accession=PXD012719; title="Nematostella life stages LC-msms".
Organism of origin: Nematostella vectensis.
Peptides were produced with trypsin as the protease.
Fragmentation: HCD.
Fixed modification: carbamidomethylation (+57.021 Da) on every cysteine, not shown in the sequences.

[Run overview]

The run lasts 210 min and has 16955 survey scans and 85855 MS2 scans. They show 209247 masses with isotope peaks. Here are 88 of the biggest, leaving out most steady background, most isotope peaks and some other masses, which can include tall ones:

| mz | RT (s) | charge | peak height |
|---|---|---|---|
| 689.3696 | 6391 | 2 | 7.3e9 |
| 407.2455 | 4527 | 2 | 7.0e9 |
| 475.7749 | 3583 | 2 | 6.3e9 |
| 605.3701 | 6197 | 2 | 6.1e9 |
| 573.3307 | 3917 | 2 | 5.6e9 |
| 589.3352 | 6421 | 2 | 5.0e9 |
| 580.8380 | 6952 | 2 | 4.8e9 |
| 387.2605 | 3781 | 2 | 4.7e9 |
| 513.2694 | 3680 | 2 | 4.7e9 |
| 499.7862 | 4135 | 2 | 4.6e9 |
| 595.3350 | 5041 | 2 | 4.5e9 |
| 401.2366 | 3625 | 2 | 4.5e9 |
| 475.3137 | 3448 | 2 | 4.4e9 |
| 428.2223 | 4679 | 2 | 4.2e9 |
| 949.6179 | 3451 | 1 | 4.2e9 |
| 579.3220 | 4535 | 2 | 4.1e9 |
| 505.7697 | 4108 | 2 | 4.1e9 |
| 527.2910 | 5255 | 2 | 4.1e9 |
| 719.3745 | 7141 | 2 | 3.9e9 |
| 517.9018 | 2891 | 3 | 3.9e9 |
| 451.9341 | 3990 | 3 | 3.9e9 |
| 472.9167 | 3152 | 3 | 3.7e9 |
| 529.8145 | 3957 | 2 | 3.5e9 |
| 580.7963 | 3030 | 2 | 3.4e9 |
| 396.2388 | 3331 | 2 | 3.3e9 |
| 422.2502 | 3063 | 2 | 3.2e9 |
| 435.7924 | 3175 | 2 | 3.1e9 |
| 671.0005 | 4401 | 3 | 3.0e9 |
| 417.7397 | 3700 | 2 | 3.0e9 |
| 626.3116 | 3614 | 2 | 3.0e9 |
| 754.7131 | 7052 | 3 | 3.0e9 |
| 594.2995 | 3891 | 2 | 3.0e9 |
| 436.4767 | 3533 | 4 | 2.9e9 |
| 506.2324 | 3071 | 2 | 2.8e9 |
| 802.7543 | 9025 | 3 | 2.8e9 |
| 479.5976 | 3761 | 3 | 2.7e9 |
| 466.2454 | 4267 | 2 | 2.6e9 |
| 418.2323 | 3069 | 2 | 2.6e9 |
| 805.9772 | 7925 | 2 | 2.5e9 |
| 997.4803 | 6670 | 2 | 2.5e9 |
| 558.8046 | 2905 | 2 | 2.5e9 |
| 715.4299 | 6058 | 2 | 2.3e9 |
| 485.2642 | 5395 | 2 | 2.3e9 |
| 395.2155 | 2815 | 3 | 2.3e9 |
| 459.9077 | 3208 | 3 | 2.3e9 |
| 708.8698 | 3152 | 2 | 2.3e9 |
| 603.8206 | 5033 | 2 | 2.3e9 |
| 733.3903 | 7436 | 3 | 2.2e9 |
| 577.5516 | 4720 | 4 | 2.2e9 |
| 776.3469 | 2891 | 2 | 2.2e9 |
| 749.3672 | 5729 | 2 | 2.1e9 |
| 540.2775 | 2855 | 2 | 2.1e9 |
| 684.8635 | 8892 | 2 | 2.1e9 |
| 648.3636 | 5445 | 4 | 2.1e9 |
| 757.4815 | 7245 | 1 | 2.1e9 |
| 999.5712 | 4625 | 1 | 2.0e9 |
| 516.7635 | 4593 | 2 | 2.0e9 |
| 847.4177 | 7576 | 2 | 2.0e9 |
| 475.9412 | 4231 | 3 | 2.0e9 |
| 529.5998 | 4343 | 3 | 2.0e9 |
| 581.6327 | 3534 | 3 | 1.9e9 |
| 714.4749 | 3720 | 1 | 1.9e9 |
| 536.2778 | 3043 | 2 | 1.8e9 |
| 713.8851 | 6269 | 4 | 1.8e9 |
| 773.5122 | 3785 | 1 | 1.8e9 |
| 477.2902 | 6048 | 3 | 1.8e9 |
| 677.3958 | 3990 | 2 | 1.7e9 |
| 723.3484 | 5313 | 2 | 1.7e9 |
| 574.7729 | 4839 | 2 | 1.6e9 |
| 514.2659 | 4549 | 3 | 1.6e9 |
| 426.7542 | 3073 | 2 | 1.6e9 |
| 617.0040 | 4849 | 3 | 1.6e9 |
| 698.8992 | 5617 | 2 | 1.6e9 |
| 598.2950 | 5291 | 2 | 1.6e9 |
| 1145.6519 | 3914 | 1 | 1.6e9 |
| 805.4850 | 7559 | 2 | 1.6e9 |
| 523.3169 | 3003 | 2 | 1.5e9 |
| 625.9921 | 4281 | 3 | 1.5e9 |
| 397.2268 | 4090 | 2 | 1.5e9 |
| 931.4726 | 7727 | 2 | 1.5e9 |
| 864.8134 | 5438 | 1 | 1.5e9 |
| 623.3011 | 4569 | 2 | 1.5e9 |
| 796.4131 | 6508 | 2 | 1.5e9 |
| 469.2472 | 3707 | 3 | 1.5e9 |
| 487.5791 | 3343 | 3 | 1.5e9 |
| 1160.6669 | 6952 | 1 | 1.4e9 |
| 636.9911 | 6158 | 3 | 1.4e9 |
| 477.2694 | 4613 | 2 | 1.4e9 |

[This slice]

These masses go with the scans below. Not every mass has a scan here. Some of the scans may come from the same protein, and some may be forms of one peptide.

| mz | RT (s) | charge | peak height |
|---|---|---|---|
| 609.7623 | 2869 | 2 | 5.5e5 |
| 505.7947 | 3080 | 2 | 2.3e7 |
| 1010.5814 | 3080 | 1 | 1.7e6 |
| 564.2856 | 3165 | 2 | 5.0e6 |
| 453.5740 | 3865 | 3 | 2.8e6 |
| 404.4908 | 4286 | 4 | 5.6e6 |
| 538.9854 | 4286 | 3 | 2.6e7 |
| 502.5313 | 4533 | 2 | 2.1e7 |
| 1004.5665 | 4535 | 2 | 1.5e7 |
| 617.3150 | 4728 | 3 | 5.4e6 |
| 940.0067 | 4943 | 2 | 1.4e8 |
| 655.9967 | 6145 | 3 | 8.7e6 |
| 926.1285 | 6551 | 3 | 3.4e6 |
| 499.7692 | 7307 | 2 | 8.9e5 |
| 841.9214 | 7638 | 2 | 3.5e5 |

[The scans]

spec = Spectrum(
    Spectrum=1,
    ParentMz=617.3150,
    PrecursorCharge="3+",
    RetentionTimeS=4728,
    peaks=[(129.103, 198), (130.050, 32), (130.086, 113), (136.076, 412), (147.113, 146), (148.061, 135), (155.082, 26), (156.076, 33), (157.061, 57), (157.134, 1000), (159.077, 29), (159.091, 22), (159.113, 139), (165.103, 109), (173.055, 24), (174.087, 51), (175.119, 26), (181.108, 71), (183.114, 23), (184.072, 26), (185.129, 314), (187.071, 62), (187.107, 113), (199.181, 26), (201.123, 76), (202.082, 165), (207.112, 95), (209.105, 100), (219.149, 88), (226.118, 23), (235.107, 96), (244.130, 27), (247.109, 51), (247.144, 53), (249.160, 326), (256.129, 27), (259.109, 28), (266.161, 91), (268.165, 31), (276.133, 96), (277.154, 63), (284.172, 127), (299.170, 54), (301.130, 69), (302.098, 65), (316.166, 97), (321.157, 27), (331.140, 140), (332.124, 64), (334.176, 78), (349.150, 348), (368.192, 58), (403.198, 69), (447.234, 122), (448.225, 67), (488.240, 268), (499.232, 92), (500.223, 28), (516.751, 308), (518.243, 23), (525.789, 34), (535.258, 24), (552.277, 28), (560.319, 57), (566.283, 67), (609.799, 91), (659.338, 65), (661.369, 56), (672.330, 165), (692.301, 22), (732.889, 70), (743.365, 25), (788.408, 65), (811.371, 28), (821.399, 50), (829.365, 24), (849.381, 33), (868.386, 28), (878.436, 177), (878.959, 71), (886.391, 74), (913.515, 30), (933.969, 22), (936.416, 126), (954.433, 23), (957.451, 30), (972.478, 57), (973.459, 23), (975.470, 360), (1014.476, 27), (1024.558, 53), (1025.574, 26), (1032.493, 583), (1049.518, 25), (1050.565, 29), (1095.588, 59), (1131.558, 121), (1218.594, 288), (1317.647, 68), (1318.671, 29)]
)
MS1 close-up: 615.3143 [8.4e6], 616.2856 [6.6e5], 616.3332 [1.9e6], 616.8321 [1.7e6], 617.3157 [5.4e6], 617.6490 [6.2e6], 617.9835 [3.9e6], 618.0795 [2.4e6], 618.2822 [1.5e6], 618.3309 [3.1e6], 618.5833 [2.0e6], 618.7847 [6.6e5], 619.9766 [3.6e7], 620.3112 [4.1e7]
Best match: AINSFVSVGPGCTIYHK (prob. 99%)
From: GST C-terminal domain-containing protein (NEMVEDRAFT_v1g247826, A7SWL2)
Annotation: y1-H2O 129.10; y1-NH3 130.09; imm(Y) 136.08; y1 147.11; int(GP) 155.08; a2 157.13; int(VS-CO) 159.11; int(NS-CO) 174.09; int(NS-H2O) 184.07; b2 185.13; int(VS) 187.11; int(NS) 202.08; int(SF-CO) 207.11; int(FV-CO) 219.15; int(SVG-H2O) 226.12; int(SF) 235.11; int(SVG) 244.13; int(FV) 247.14; int(IY-CO) 249.16; y2-H2O 266.16; int(IY) 277.15; y2 284.17; b3 299.17; int(YH) 301.13; int(SFV-H2O) 316.17; int(NSF-H2O) 331.14; int(SFV) 334.18; int(NSF) 349.15; b4-H2O 368.19; y3 447.23; y8 2+ 488.24; y9 2+ 516.75; y4 560.32; y10 2+ 566.28; y11 2+ 609.80; y12 2+ 659.34; y5 661.37; y6 821.40; y8-H2O 957.45; y8 975.47; y9-H2O 1014.48; y9 1032.49; y10 1131.56; y11 1218.59; y12 1317.65

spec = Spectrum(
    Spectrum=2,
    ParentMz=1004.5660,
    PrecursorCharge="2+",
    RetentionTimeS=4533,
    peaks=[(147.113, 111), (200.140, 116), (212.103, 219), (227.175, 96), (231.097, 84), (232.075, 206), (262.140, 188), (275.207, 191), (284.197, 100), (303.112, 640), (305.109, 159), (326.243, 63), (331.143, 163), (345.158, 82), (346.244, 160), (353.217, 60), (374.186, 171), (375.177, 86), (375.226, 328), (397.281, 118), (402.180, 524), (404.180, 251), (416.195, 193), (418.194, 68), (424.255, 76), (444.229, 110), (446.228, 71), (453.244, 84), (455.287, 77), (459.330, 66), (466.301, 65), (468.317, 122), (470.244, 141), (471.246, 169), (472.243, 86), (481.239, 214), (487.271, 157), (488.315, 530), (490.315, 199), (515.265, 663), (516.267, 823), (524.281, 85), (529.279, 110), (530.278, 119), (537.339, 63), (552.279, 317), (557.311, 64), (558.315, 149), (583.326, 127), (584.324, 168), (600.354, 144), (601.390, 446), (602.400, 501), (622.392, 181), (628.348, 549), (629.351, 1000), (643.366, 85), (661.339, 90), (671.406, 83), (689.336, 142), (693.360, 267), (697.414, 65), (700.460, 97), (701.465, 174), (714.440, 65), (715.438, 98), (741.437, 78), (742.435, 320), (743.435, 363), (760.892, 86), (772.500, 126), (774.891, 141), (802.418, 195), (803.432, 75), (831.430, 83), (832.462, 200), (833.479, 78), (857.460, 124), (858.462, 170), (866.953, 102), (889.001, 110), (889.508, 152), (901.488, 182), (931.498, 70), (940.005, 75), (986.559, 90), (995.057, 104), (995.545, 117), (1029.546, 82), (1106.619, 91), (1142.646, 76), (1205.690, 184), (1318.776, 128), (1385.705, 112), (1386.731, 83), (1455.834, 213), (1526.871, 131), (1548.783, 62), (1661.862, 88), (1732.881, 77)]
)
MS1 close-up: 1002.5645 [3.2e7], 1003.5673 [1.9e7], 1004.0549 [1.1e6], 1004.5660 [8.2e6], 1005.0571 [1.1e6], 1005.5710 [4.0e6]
Best match: TEIHAHLVQLQDYLAKK isolated at M+1 (prob. 90%)
From: Uncharacterized protein (NEMVEDRAFT_v1g248130, A7SYQ0)
Annotation: y1 147.11; b2 231.10; y2 275.21; y3 346.24; a4 453.24; y4 459.33; b4 481.24; a5 524.28; b5 552.28; y5 622.39; a6 661.34; b6 689.34; b12 2+ 693.36; b13 2+ 774.89; b7 802.42; b14 2+ 831.43; y14 2+ 832.46; b15 2+ 866.95; y15 2+ 889.00; y15 2+ isotope 889.51; b8 901.49; parent-H2O 2+ 995.06; parent-NH3 2+ 995.55; b9 1029.55; y9 1106.62; b10 1142.65; y10 1205.69; y11 1318.78; b12 1385.71; y12 1455.83; y13 1526.87; b13 1548.78; b14 1661.86; b15 1732.88

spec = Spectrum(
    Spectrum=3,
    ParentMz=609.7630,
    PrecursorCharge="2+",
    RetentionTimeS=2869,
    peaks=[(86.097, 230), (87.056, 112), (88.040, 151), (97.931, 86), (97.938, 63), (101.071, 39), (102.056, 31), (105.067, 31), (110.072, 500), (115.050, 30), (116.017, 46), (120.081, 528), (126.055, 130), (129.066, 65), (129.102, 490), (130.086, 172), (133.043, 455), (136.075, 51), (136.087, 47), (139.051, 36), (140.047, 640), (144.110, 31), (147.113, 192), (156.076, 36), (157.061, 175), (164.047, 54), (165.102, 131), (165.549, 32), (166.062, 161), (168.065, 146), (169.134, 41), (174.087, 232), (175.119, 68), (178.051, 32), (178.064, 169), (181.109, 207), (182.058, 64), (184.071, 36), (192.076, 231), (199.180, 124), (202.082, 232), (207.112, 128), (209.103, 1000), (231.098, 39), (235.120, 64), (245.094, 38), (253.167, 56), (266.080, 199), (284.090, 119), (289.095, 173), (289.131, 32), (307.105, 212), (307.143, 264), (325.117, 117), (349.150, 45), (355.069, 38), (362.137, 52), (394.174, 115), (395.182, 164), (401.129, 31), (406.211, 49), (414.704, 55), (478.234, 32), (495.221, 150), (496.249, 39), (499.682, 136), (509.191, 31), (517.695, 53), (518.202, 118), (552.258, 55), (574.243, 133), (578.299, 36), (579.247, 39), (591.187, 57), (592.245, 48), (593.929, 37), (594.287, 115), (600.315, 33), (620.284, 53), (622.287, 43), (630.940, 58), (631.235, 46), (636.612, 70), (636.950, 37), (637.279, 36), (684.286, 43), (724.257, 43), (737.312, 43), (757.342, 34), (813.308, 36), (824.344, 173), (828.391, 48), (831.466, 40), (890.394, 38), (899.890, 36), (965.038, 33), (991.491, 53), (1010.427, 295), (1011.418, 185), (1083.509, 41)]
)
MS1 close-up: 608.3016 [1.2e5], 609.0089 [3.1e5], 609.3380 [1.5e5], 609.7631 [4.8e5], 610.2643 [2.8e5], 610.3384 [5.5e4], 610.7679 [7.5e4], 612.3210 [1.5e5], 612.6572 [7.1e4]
Best match: AHWSDSEVCK (prob. 99%)
From: Luc7-like protein 3 (NEMVEDRAFT_v1g137810, A7SYE8)
Annotation: imm(D) 88.04; imm(E) 102.06; imm(H) 110.07; y1-H2O 129.10; y1-NH3 130.09; imm(C(cam)) 133.04; y1 147.11; a2 181.11; b2 209.10; y2-H2O 289.13; y2 307.14; b3 395.18; y3 406.21; y9 2+ 574.24; y5 622.29; y6 737.31; b7 813.31; y7 824.34; y8 1010.43

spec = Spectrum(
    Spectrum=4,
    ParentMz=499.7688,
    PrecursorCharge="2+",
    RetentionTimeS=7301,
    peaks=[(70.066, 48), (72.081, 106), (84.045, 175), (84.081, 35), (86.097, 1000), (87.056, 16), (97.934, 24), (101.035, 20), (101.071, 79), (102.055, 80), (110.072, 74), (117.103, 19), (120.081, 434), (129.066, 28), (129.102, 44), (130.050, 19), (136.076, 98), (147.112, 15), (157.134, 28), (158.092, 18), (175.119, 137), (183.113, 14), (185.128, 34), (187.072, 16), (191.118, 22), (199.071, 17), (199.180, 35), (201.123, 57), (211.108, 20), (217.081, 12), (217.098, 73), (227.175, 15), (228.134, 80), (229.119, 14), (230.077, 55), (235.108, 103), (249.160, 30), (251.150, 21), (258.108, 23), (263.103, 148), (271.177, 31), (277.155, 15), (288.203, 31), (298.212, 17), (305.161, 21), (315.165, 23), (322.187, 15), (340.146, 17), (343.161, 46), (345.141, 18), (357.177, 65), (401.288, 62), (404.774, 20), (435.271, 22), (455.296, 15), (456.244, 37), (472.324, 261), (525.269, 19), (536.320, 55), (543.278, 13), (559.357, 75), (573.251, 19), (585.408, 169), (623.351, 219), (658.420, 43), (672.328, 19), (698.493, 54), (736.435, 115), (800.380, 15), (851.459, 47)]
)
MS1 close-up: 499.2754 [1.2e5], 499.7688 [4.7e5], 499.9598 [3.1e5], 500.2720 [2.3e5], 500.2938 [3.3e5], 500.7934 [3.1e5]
Best match: FDISTLFR (prob. 99%)
From: Uncharacterized protein (NEMVEDRAFT_v1g237769, A7RF14)
Annotation: imm(L/I) 86.10; imm(F) 120.08; y1-NH3 158.09; y1 175.12; int(IS-H2O) 183.11; int(IS) 201.12; int(DI) 229.12; a2 235.11; b2 263.10; y2-NH3 305.16; y2 322.19; y3 435.27; y4 536.32; y5 623.35; y6 736.44; y7 851.46

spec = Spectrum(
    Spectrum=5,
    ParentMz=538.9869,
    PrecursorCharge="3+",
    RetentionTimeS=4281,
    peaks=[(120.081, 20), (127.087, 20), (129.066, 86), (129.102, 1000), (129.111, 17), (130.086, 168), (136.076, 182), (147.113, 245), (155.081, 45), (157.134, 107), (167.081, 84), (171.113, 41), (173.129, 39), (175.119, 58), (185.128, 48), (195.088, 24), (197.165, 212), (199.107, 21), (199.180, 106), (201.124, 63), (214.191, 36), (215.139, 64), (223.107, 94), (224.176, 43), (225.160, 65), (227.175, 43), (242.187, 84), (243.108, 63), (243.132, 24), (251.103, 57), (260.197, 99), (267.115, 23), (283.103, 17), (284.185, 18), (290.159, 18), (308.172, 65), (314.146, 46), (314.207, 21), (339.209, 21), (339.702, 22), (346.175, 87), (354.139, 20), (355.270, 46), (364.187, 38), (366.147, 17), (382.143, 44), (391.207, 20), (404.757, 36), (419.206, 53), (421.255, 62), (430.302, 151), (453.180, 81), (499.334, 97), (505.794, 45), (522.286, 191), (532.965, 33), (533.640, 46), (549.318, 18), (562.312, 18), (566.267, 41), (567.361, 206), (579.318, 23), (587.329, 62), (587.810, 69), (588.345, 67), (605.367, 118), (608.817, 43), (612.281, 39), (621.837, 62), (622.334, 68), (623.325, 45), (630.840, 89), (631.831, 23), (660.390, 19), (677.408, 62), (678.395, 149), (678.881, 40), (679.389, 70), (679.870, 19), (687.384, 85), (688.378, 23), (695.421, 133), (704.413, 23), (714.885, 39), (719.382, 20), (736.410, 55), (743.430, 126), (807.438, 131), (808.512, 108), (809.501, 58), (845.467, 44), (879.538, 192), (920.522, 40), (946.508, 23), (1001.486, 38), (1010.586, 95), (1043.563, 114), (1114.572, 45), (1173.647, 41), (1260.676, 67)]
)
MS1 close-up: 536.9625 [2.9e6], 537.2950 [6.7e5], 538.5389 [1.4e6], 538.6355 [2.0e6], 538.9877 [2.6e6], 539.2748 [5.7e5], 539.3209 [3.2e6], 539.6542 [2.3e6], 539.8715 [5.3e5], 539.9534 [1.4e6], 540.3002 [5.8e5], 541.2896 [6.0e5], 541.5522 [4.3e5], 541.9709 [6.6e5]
Best match: KIISYMAIQHGLIK (prob. 99%)
From: Uncharacterized protein (NEMVEDRAFT_v1g248130, A7SYQ0)
Annotation: y1-H2O 129.10; y1-NH3 130.09; imm(Y) 136.08; y1 147.11; int(AI-CO) 157.13; int(GL) 171.11; int(IS-CO) 173.13; int(AI) 185.13; int(HG) 195.09; int(II-CO) 199.18; int(IS) 201.12; a2 214.19; int(SY-CO) 223.11; b2-H2O 224.18; b2-NH3 225.16; int(II) 227.18; b2 242.19; int(SY) 251.10; y2 260.20; y5 2+ 284.19; int(HGL) 308.17; int(IIS) 314.21; y6-NH3 2+ 339.70; int(ISY-H2O) 346.18; b3 355.27; int(ISY) 364.19; int(YMA) 366.15; int(SYM) 382.14; y7 2+ 404.76; int(HGLI) 421.26; y4 430.30; int(SYMA) 453.18; y9 2+ 505.79; y5 567.36; y10 2+ 587.33; b5-NH3 588.35; b5 605.37; b11 2+ 621.84; y11-NH3 2+ 622.33; y11 2+ 630.84; y6-NH3 678.40; y12 2+ 687.38; y6 695.42; b6-NH3 719.38; b6 736.41; b7 807.44; y7 808.51; y8 879.54; b8 920.52; y9 1010.59; y10 1173.65; y11 1260.68

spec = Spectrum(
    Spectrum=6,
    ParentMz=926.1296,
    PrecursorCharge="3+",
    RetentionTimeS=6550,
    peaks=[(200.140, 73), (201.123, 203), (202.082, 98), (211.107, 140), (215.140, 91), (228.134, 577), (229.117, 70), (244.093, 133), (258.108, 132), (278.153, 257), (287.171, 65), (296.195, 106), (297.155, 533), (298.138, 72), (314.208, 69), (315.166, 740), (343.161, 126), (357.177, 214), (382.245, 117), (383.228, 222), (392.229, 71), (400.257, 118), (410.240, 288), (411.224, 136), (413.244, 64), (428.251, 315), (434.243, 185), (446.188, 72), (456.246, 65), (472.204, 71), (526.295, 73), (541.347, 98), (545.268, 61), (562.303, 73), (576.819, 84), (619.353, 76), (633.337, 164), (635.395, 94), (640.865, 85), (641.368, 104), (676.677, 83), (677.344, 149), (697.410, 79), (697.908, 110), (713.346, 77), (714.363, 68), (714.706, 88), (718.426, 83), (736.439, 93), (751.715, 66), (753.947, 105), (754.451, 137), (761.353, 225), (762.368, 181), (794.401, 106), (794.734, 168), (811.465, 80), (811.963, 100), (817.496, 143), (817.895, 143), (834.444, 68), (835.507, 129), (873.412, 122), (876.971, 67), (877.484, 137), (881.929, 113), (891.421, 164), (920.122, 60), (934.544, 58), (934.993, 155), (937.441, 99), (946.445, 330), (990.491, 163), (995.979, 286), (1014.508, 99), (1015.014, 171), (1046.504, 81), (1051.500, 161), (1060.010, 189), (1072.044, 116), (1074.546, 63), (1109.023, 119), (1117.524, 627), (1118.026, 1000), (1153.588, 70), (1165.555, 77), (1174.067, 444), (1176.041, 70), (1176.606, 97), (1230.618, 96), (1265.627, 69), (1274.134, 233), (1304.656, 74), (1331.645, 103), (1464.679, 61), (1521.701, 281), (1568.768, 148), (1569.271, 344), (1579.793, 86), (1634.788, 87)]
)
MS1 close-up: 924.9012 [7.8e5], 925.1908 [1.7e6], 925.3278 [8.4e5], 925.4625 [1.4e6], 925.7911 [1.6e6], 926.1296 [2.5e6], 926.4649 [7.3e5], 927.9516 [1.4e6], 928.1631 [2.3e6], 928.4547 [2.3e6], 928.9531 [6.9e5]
Best match: INSLIDQVEQLGCEGKVEEAQGVMK isolated at M+2 (prob. 99%)
From: Luc7-like protein 3 (NEMVEDRAFT_v1g137810, A7SYE8)
Annotation: a2 200.14; int(SL) 201.12; int(NS) 202.08; b2-NH3 211.11; b2 228.13; int(ID) 229.12; int(DQ) 244.09; int(EQ) 258.11; y2 278.15; a3 287.17; int(SLI-H2O) 296.20; b3-H2O 297.16; b3-NH3 298.14; int(SLI) 314.21; b3 315.17; int(DQV) 343.16; int(IDQ) 357.18; a4 400.26; b4-H2O 410.24; b4-NH3 411.22; b4 428.25; y4 434.24; int(IDQV) 456.25; int(DQVE) 472.20; y5 562.30; y6 633.34; y14 2+ 761.35; y15 2+ 817.90; y8-H2O 873.41; y16 2+ 881.93; y8 891.42; y17-H2O 2+ 937.44; y17 2+ 946.45; y9 990.49; y18 2+ 995.98; y19-NH3 2+ 1051.50; y19 2+ 1060.01; y20 2+ 1117.52; y20 2+ isotope 1118.03; y21-NH3 2+ 1165.56; y21 2+ 1174.07; y22 2+ 1230.62; y23 2+ 1274.13; y12 1304.66; y13 1464.68; y14 1521.70; y15 1634.79

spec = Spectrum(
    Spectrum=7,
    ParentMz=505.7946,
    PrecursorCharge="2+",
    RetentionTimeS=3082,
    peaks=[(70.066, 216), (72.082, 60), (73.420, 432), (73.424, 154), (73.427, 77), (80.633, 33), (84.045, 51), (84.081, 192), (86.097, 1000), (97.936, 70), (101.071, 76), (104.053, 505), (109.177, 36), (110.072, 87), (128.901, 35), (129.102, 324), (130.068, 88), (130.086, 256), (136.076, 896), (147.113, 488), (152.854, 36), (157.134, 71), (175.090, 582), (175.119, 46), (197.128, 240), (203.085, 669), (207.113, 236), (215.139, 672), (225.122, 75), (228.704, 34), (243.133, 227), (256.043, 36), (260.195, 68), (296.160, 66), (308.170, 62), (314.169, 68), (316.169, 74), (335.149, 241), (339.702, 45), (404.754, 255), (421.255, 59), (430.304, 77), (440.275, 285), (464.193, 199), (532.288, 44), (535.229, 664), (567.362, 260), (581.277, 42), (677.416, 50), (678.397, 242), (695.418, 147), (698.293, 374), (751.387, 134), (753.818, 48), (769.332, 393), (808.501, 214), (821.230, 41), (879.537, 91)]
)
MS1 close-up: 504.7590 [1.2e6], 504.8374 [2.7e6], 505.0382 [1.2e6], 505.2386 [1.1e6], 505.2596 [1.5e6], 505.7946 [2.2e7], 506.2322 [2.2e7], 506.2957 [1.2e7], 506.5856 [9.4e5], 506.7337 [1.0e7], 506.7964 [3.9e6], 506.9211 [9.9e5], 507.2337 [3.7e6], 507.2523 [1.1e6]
Compared with scan 5, the neutral mass is about 604.36 Da lighter. Recurring here: that scan's y1, y2, y4, y5, y6, y7, y7 2+ and y8.
Best match: MAIQHGLIK (prob. 99%)
From: Uncharacterized protein (NEMVEDRAFT_v1g248130, A7SYQ0)
Annotation: imm(Q-NH3) 84.05; imm(K-NH3) 84.08; imm(L/I) 86.10; imm(Q) 101.07; imm(M) 104.05; imm(H) 110.07; y1-H2O 129.10; y1-NH3 130.09; y1 147.11; a2 175.09; b2 203.09; y2 260.20; int(HGL) 308.17; b3 316.17; y6-NH3 2+ 339.70; y7 2+ 404.75; int(HGLI) 421.26; y4 430.30; y8 2+ 440.28; y5 567.36; b5 581.28; y6-NH3 678.40; y6 695.42; b7 751.39; y7 808.50; y8 879.54

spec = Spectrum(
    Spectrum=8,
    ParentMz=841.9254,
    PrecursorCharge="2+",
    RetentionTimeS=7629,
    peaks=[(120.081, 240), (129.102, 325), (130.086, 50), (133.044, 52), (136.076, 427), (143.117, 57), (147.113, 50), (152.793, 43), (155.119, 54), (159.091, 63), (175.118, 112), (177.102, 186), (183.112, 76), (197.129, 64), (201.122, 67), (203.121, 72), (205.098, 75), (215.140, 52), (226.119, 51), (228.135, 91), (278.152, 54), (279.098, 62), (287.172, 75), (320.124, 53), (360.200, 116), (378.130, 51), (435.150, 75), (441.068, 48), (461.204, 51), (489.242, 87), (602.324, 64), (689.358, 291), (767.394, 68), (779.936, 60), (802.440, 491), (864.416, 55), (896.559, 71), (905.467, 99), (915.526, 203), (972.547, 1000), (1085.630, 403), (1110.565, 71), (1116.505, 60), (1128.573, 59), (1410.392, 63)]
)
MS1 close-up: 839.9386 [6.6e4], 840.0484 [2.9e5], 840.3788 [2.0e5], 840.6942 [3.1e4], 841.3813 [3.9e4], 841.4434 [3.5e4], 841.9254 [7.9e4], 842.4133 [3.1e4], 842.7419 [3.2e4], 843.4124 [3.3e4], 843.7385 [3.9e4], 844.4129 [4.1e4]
Best match: GFDDYLGIISLEGQR (prob. 99%)
From: DED domain-containing protein (NEMVEDRAFT_v1g238813, A7RJV4)
Annotation: imm(F) 120.08; imm(Y) 136.08; y1 175.12; a2 177.10; int(IS-H2O) 183.11; int(IS) 201.12; b2 205.10; int(DY) 279.10; b3 320.12; y3 360.20; int(FDD) 378.13; b4 435.15; y4 489.24; y5 602.32; y6 689.36; y7 802.44; y8 915.53; y9 972.55; y10 1085.63

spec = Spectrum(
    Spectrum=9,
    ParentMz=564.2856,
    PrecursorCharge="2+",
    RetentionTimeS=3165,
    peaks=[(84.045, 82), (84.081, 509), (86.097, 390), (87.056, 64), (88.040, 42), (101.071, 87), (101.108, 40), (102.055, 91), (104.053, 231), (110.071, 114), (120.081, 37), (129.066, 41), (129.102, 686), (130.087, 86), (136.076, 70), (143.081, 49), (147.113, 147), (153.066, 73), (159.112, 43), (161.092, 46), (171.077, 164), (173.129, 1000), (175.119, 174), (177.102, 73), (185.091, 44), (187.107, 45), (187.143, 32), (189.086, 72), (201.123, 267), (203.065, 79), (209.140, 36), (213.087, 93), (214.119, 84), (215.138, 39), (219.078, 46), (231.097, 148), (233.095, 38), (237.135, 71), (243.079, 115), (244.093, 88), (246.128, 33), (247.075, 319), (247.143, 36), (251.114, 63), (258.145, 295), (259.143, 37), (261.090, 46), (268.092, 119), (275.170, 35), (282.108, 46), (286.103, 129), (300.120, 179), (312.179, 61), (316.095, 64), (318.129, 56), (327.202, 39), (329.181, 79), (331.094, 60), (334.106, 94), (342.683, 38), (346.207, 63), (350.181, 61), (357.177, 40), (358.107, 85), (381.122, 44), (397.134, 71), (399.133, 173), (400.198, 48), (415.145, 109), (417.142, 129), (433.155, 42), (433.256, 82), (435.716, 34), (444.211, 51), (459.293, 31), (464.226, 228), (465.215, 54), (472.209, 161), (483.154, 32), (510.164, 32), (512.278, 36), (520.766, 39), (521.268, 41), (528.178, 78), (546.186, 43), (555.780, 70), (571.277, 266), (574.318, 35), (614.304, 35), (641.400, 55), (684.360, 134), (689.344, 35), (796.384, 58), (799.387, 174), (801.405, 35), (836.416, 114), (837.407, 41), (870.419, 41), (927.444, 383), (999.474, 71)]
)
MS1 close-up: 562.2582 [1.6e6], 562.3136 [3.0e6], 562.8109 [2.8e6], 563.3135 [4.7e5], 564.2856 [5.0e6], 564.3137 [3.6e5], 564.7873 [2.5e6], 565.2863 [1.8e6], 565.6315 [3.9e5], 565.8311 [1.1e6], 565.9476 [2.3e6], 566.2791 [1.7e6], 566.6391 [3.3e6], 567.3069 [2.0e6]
Best match: SLGADIVCHR (prob. 99%)
From: GST C-terminal domain-containing protein (NEMVEDRAFT_v1g247826, A7SWL2)
Annotation: imm(L/I) 86.10; imm(D) 88.04; imm(H) 110.07; a2 173.13; y1 175.12; b2 201.12; int(GAD) 244.09; b3 258.15; y2 312.18; b4 329.18; y5 2+ 342.68; int(LGAD) 357.18; y6 2+ 400.20; y7 2+ 435.72; b5 444.21; y8 2+ 464.23; y3 472.21; y9 2+ 520.77; y9 2+ isotope 521.27; y4 571.28; y5 684.36; y6 799.39; y7 870.42; y8 927.44

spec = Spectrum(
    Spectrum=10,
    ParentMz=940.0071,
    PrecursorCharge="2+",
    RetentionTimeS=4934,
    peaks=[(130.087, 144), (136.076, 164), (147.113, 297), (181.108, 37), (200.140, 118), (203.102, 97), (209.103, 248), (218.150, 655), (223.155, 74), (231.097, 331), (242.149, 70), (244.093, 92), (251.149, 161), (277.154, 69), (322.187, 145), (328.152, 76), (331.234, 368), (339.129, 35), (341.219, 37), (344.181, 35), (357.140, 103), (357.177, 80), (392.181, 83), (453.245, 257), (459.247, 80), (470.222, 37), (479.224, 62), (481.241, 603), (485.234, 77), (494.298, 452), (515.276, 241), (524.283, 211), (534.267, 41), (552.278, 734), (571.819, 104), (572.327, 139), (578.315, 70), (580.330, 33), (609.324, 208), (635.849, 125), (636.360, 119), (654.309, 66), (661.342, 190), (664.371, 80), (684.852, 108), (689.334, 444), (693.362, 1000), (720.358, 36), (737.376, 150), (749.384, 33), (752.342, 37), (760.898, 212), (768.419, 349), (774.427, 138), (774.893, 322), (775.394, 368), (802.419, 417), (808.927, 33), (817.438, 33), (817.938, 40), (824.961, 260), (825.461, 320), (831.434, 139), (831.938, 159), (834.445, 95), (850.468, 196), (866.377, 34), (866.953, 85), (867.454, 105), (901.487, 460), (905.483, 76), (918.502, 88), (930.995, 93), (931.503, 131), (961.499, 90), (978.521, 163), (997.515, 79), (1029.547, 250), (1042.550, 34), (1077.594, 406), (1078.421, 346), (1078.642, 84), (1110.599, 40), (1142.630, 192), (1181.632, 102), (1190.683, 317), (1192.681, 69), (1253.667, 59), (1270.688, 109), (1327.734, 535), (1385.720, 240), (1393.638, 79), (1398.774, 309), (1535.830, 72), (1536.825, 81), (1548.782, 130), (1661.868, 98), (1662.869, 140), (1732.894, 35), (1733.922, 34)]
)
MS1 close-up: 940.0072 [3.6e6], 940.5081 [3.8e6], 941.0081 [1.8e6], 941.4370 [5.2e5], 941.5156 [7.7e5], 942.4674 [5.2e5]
Best match: TEIHAHLVQLQDYLAK (prob. 99%)
From: Uncharacterized protein (NEMVEDRAFT_v1g248130, A7SYQ0)
Annotation: y1-NH3 130.09; imm(Y) 136.08; y1 147.11; int(HA-CO) 181.11; y2-H2O 200.14; a2 203.10; int(HA) 209.10; y2 218.15; int(IH-CO) 223.16; b2 231.10; int(QL) 242.15; int(QD) 244.09; int(IH) 251.15; int(YL) 277.15; int(IHA) 322.19; y3 331.23; int(LVQ) 341.22; b3 344.18; int(LQD) 357.18; int(DYL) 392.18; a4 453.25; int(IHAH) 459.25; b4 481.24; int(QLQD) 485.23; y4 494.30; b9 2+ 515.28; a5 524.28; b5-H2O 534.27; b5 552.28; b10 2+ 571.82; y5 609.32; b11 2+ 635.85; a6 661.34; y11 2+ 664.37; b12-NH3 2+ 684.85; b6 689.33; b12 2+ 693.36; y6-NH3 720.36; y6 737.38; y13 2+ 768.42; a7 774.43; b13 2+ 774.89; b13 2+ isotope 775.39; b7 802.42; y14 2+ 824.96; y14 2+ isotope 825.46; b14 2+ 831.43; b14 2+ isotope 831.94; y7 850.47; b15 2+ 866.95; b15 2+ isotope 867.45; b8 901.49; parent-H2O 2+ 931.00; parent-H2O 2+ isotope 931.50; y8-NH3 961.50; y8 978.52; b9 1029.55; y9 1077.59; b10 1142.63; y10 1190.68; b11-NH3 1253.67; b11 1270.69; y11 1327.73; b12 1385.72; y12 1398.77; y13 1535.83; y13 isotope 1536.83; b13 1548.78; b14 1661.87; b14 isotope 1662.87; b15 1732.89

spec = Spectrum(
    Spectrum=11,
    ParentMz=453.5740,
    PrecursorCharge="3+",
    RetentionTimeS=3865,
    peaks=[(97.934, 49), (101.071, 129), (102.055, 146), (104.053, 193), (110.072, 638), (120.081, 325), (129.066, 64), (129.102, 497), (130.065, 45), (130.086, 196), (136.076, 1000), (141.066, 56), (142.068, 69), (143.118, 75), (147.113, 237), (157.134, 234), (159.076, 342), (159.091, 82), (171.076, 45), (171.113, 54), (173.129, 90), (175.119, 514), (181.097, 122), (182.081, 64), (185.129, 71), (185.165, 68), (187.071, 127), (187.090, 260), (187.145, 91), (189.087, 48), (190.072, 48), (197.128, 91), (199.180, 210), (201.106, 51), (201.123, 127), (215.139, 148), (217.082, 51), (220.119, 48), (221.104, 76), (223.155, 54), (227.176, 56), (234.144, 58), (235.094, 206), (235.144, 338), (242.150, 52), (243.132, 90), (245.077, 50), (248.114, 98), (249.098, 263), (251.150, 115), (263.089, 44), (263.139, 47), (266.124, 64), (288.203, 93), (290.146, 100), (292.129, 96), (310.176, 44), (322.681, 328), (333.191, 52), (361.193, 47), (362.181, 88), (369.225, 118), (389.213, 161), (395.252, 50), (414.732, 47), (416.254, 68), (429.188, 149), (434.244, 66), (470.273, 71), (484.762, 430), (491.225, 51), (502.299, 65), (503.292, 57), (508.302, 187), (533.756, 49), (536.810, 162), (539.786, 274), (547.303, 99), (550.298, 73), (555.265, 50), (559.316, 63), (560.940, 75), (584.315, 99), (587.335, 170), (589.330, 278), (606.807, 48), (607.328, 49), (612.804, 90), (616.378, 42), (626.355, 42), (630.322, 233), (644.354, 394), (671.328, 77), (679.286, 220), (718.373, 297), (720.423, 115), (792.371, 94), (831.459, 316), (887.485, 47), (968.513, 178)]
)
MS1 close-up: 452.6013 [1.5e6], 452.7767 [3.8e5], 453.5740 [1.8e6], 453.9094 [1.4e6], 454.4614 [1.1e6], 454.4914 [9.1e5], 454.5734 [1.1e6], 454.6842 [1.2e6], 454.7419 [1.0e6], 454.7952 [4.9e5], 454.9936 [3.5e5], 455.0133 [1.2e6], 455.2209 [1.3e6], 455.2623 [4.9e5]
Best match: VYQHLESLVDR (prob. 99%)
From: Uncharacterized protein (NEMVEDRAFT_v1g237769, A7RF14)
Annotation: imm(Q) 101.07; imm(E) 102.06; imm(H) 110.07; imm(Y) 136.08; y1 175.12; a2 235.14; b2 263.14; y2 290.15; y3 389.21; int(YQH) 429.19; y8 2+ 484.76; y4 502.30; y9-H2O 2+ 539.79; y5 589.33; y10 2+ 630.32; y6 718.37; y7 831.46; y8 968.51

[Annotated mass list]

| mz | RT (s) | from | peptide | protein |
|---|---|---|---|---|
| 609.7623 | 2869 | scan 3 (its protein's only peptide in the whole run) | AHWSDSEVCK | Luc7-like protein 3 (A7SYE8) (rests on one peptide) |
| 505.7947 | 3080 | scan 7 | MAIQHGLIK | Uncharacterized protein (A7SYQ0) |
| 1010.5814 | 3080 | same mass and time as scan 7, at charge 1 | MAIQHGLIK | Uncharacterized protein (A7SYQ0) |
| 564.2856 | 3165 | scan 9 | SLGADIVCHR | GST C-terminal domain-containing protein (A7SWL2) |
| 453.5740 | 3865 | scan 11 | VYQHLESLVDR | Uncharacterized protein (A7RF14) |
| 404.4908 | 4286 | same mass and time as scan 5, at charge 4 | KIISYMAIQHGLIK | Uncharacterized protein (A7SYQ0) |
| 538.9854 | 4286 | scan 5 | KIISYMAIQHGLIK | Uncharacterized protein (A7SYQ0) |
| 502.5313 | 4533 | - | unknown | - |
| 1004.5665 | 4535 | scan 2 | TEIHAHLVQLQDYLAKK isolated at M+1 | Uncharacterized protein (A7SYQ0) |
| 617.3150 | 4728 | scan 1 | AINSFVSVGPGCTIYHK | GST C-terminal domain-containing protein (A7SWL2) |
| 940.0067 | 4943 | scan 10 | TEIHAHLVQLQDYLAK | Uncharacterized protein (A7SYQ0) |
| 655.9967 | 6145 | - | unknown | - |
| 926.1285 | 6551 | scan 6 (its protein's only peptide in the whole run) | INSLIDQVEQLGCEGKVEEAQGVMK isolated at M+2 | Luc7-like protein 3 (A7SYE8) (rests on one peptide) |
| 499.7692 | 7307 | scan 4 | FDISTLFR | Uncharacterized protein (A7RF14) |
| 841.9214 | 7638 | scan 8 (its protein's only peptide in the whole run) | GFDDYLGIISLEGQR | DED domain-containing protein (A7RJV4) (rests on one peptide) |

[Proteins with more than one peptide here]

- Scans 1 and 9: 2 peptides of GST C-terminal domain-containing protein (NEMVEDRAFT_v1g247826, A7SWL2). These scans cover residues 21-30 and 105-121 of its 252 residues.
- Scans 2, 5, 7 and 10: 4 peptides of Uncharacterized protein (NEMVEDRAFT_v1g248130, A7SYQ0). These scans cover residues 73-86 and 151-167 of its 182 residues.
- Scans 3 and 6: 2 peptides of Luc7-like protein 3 (NEMVEDRAFT_v1g137810, A7SYE8). These scans cover residues 29-38 and 128-152 of its 233 residues.
- Scans 4 and 11: 2 peptides of Uncharacterized protein (NEMVEDRAFT_v1g237769, A7RF14). These scans cover residues 345-355 and 420-427 of its 637 residues.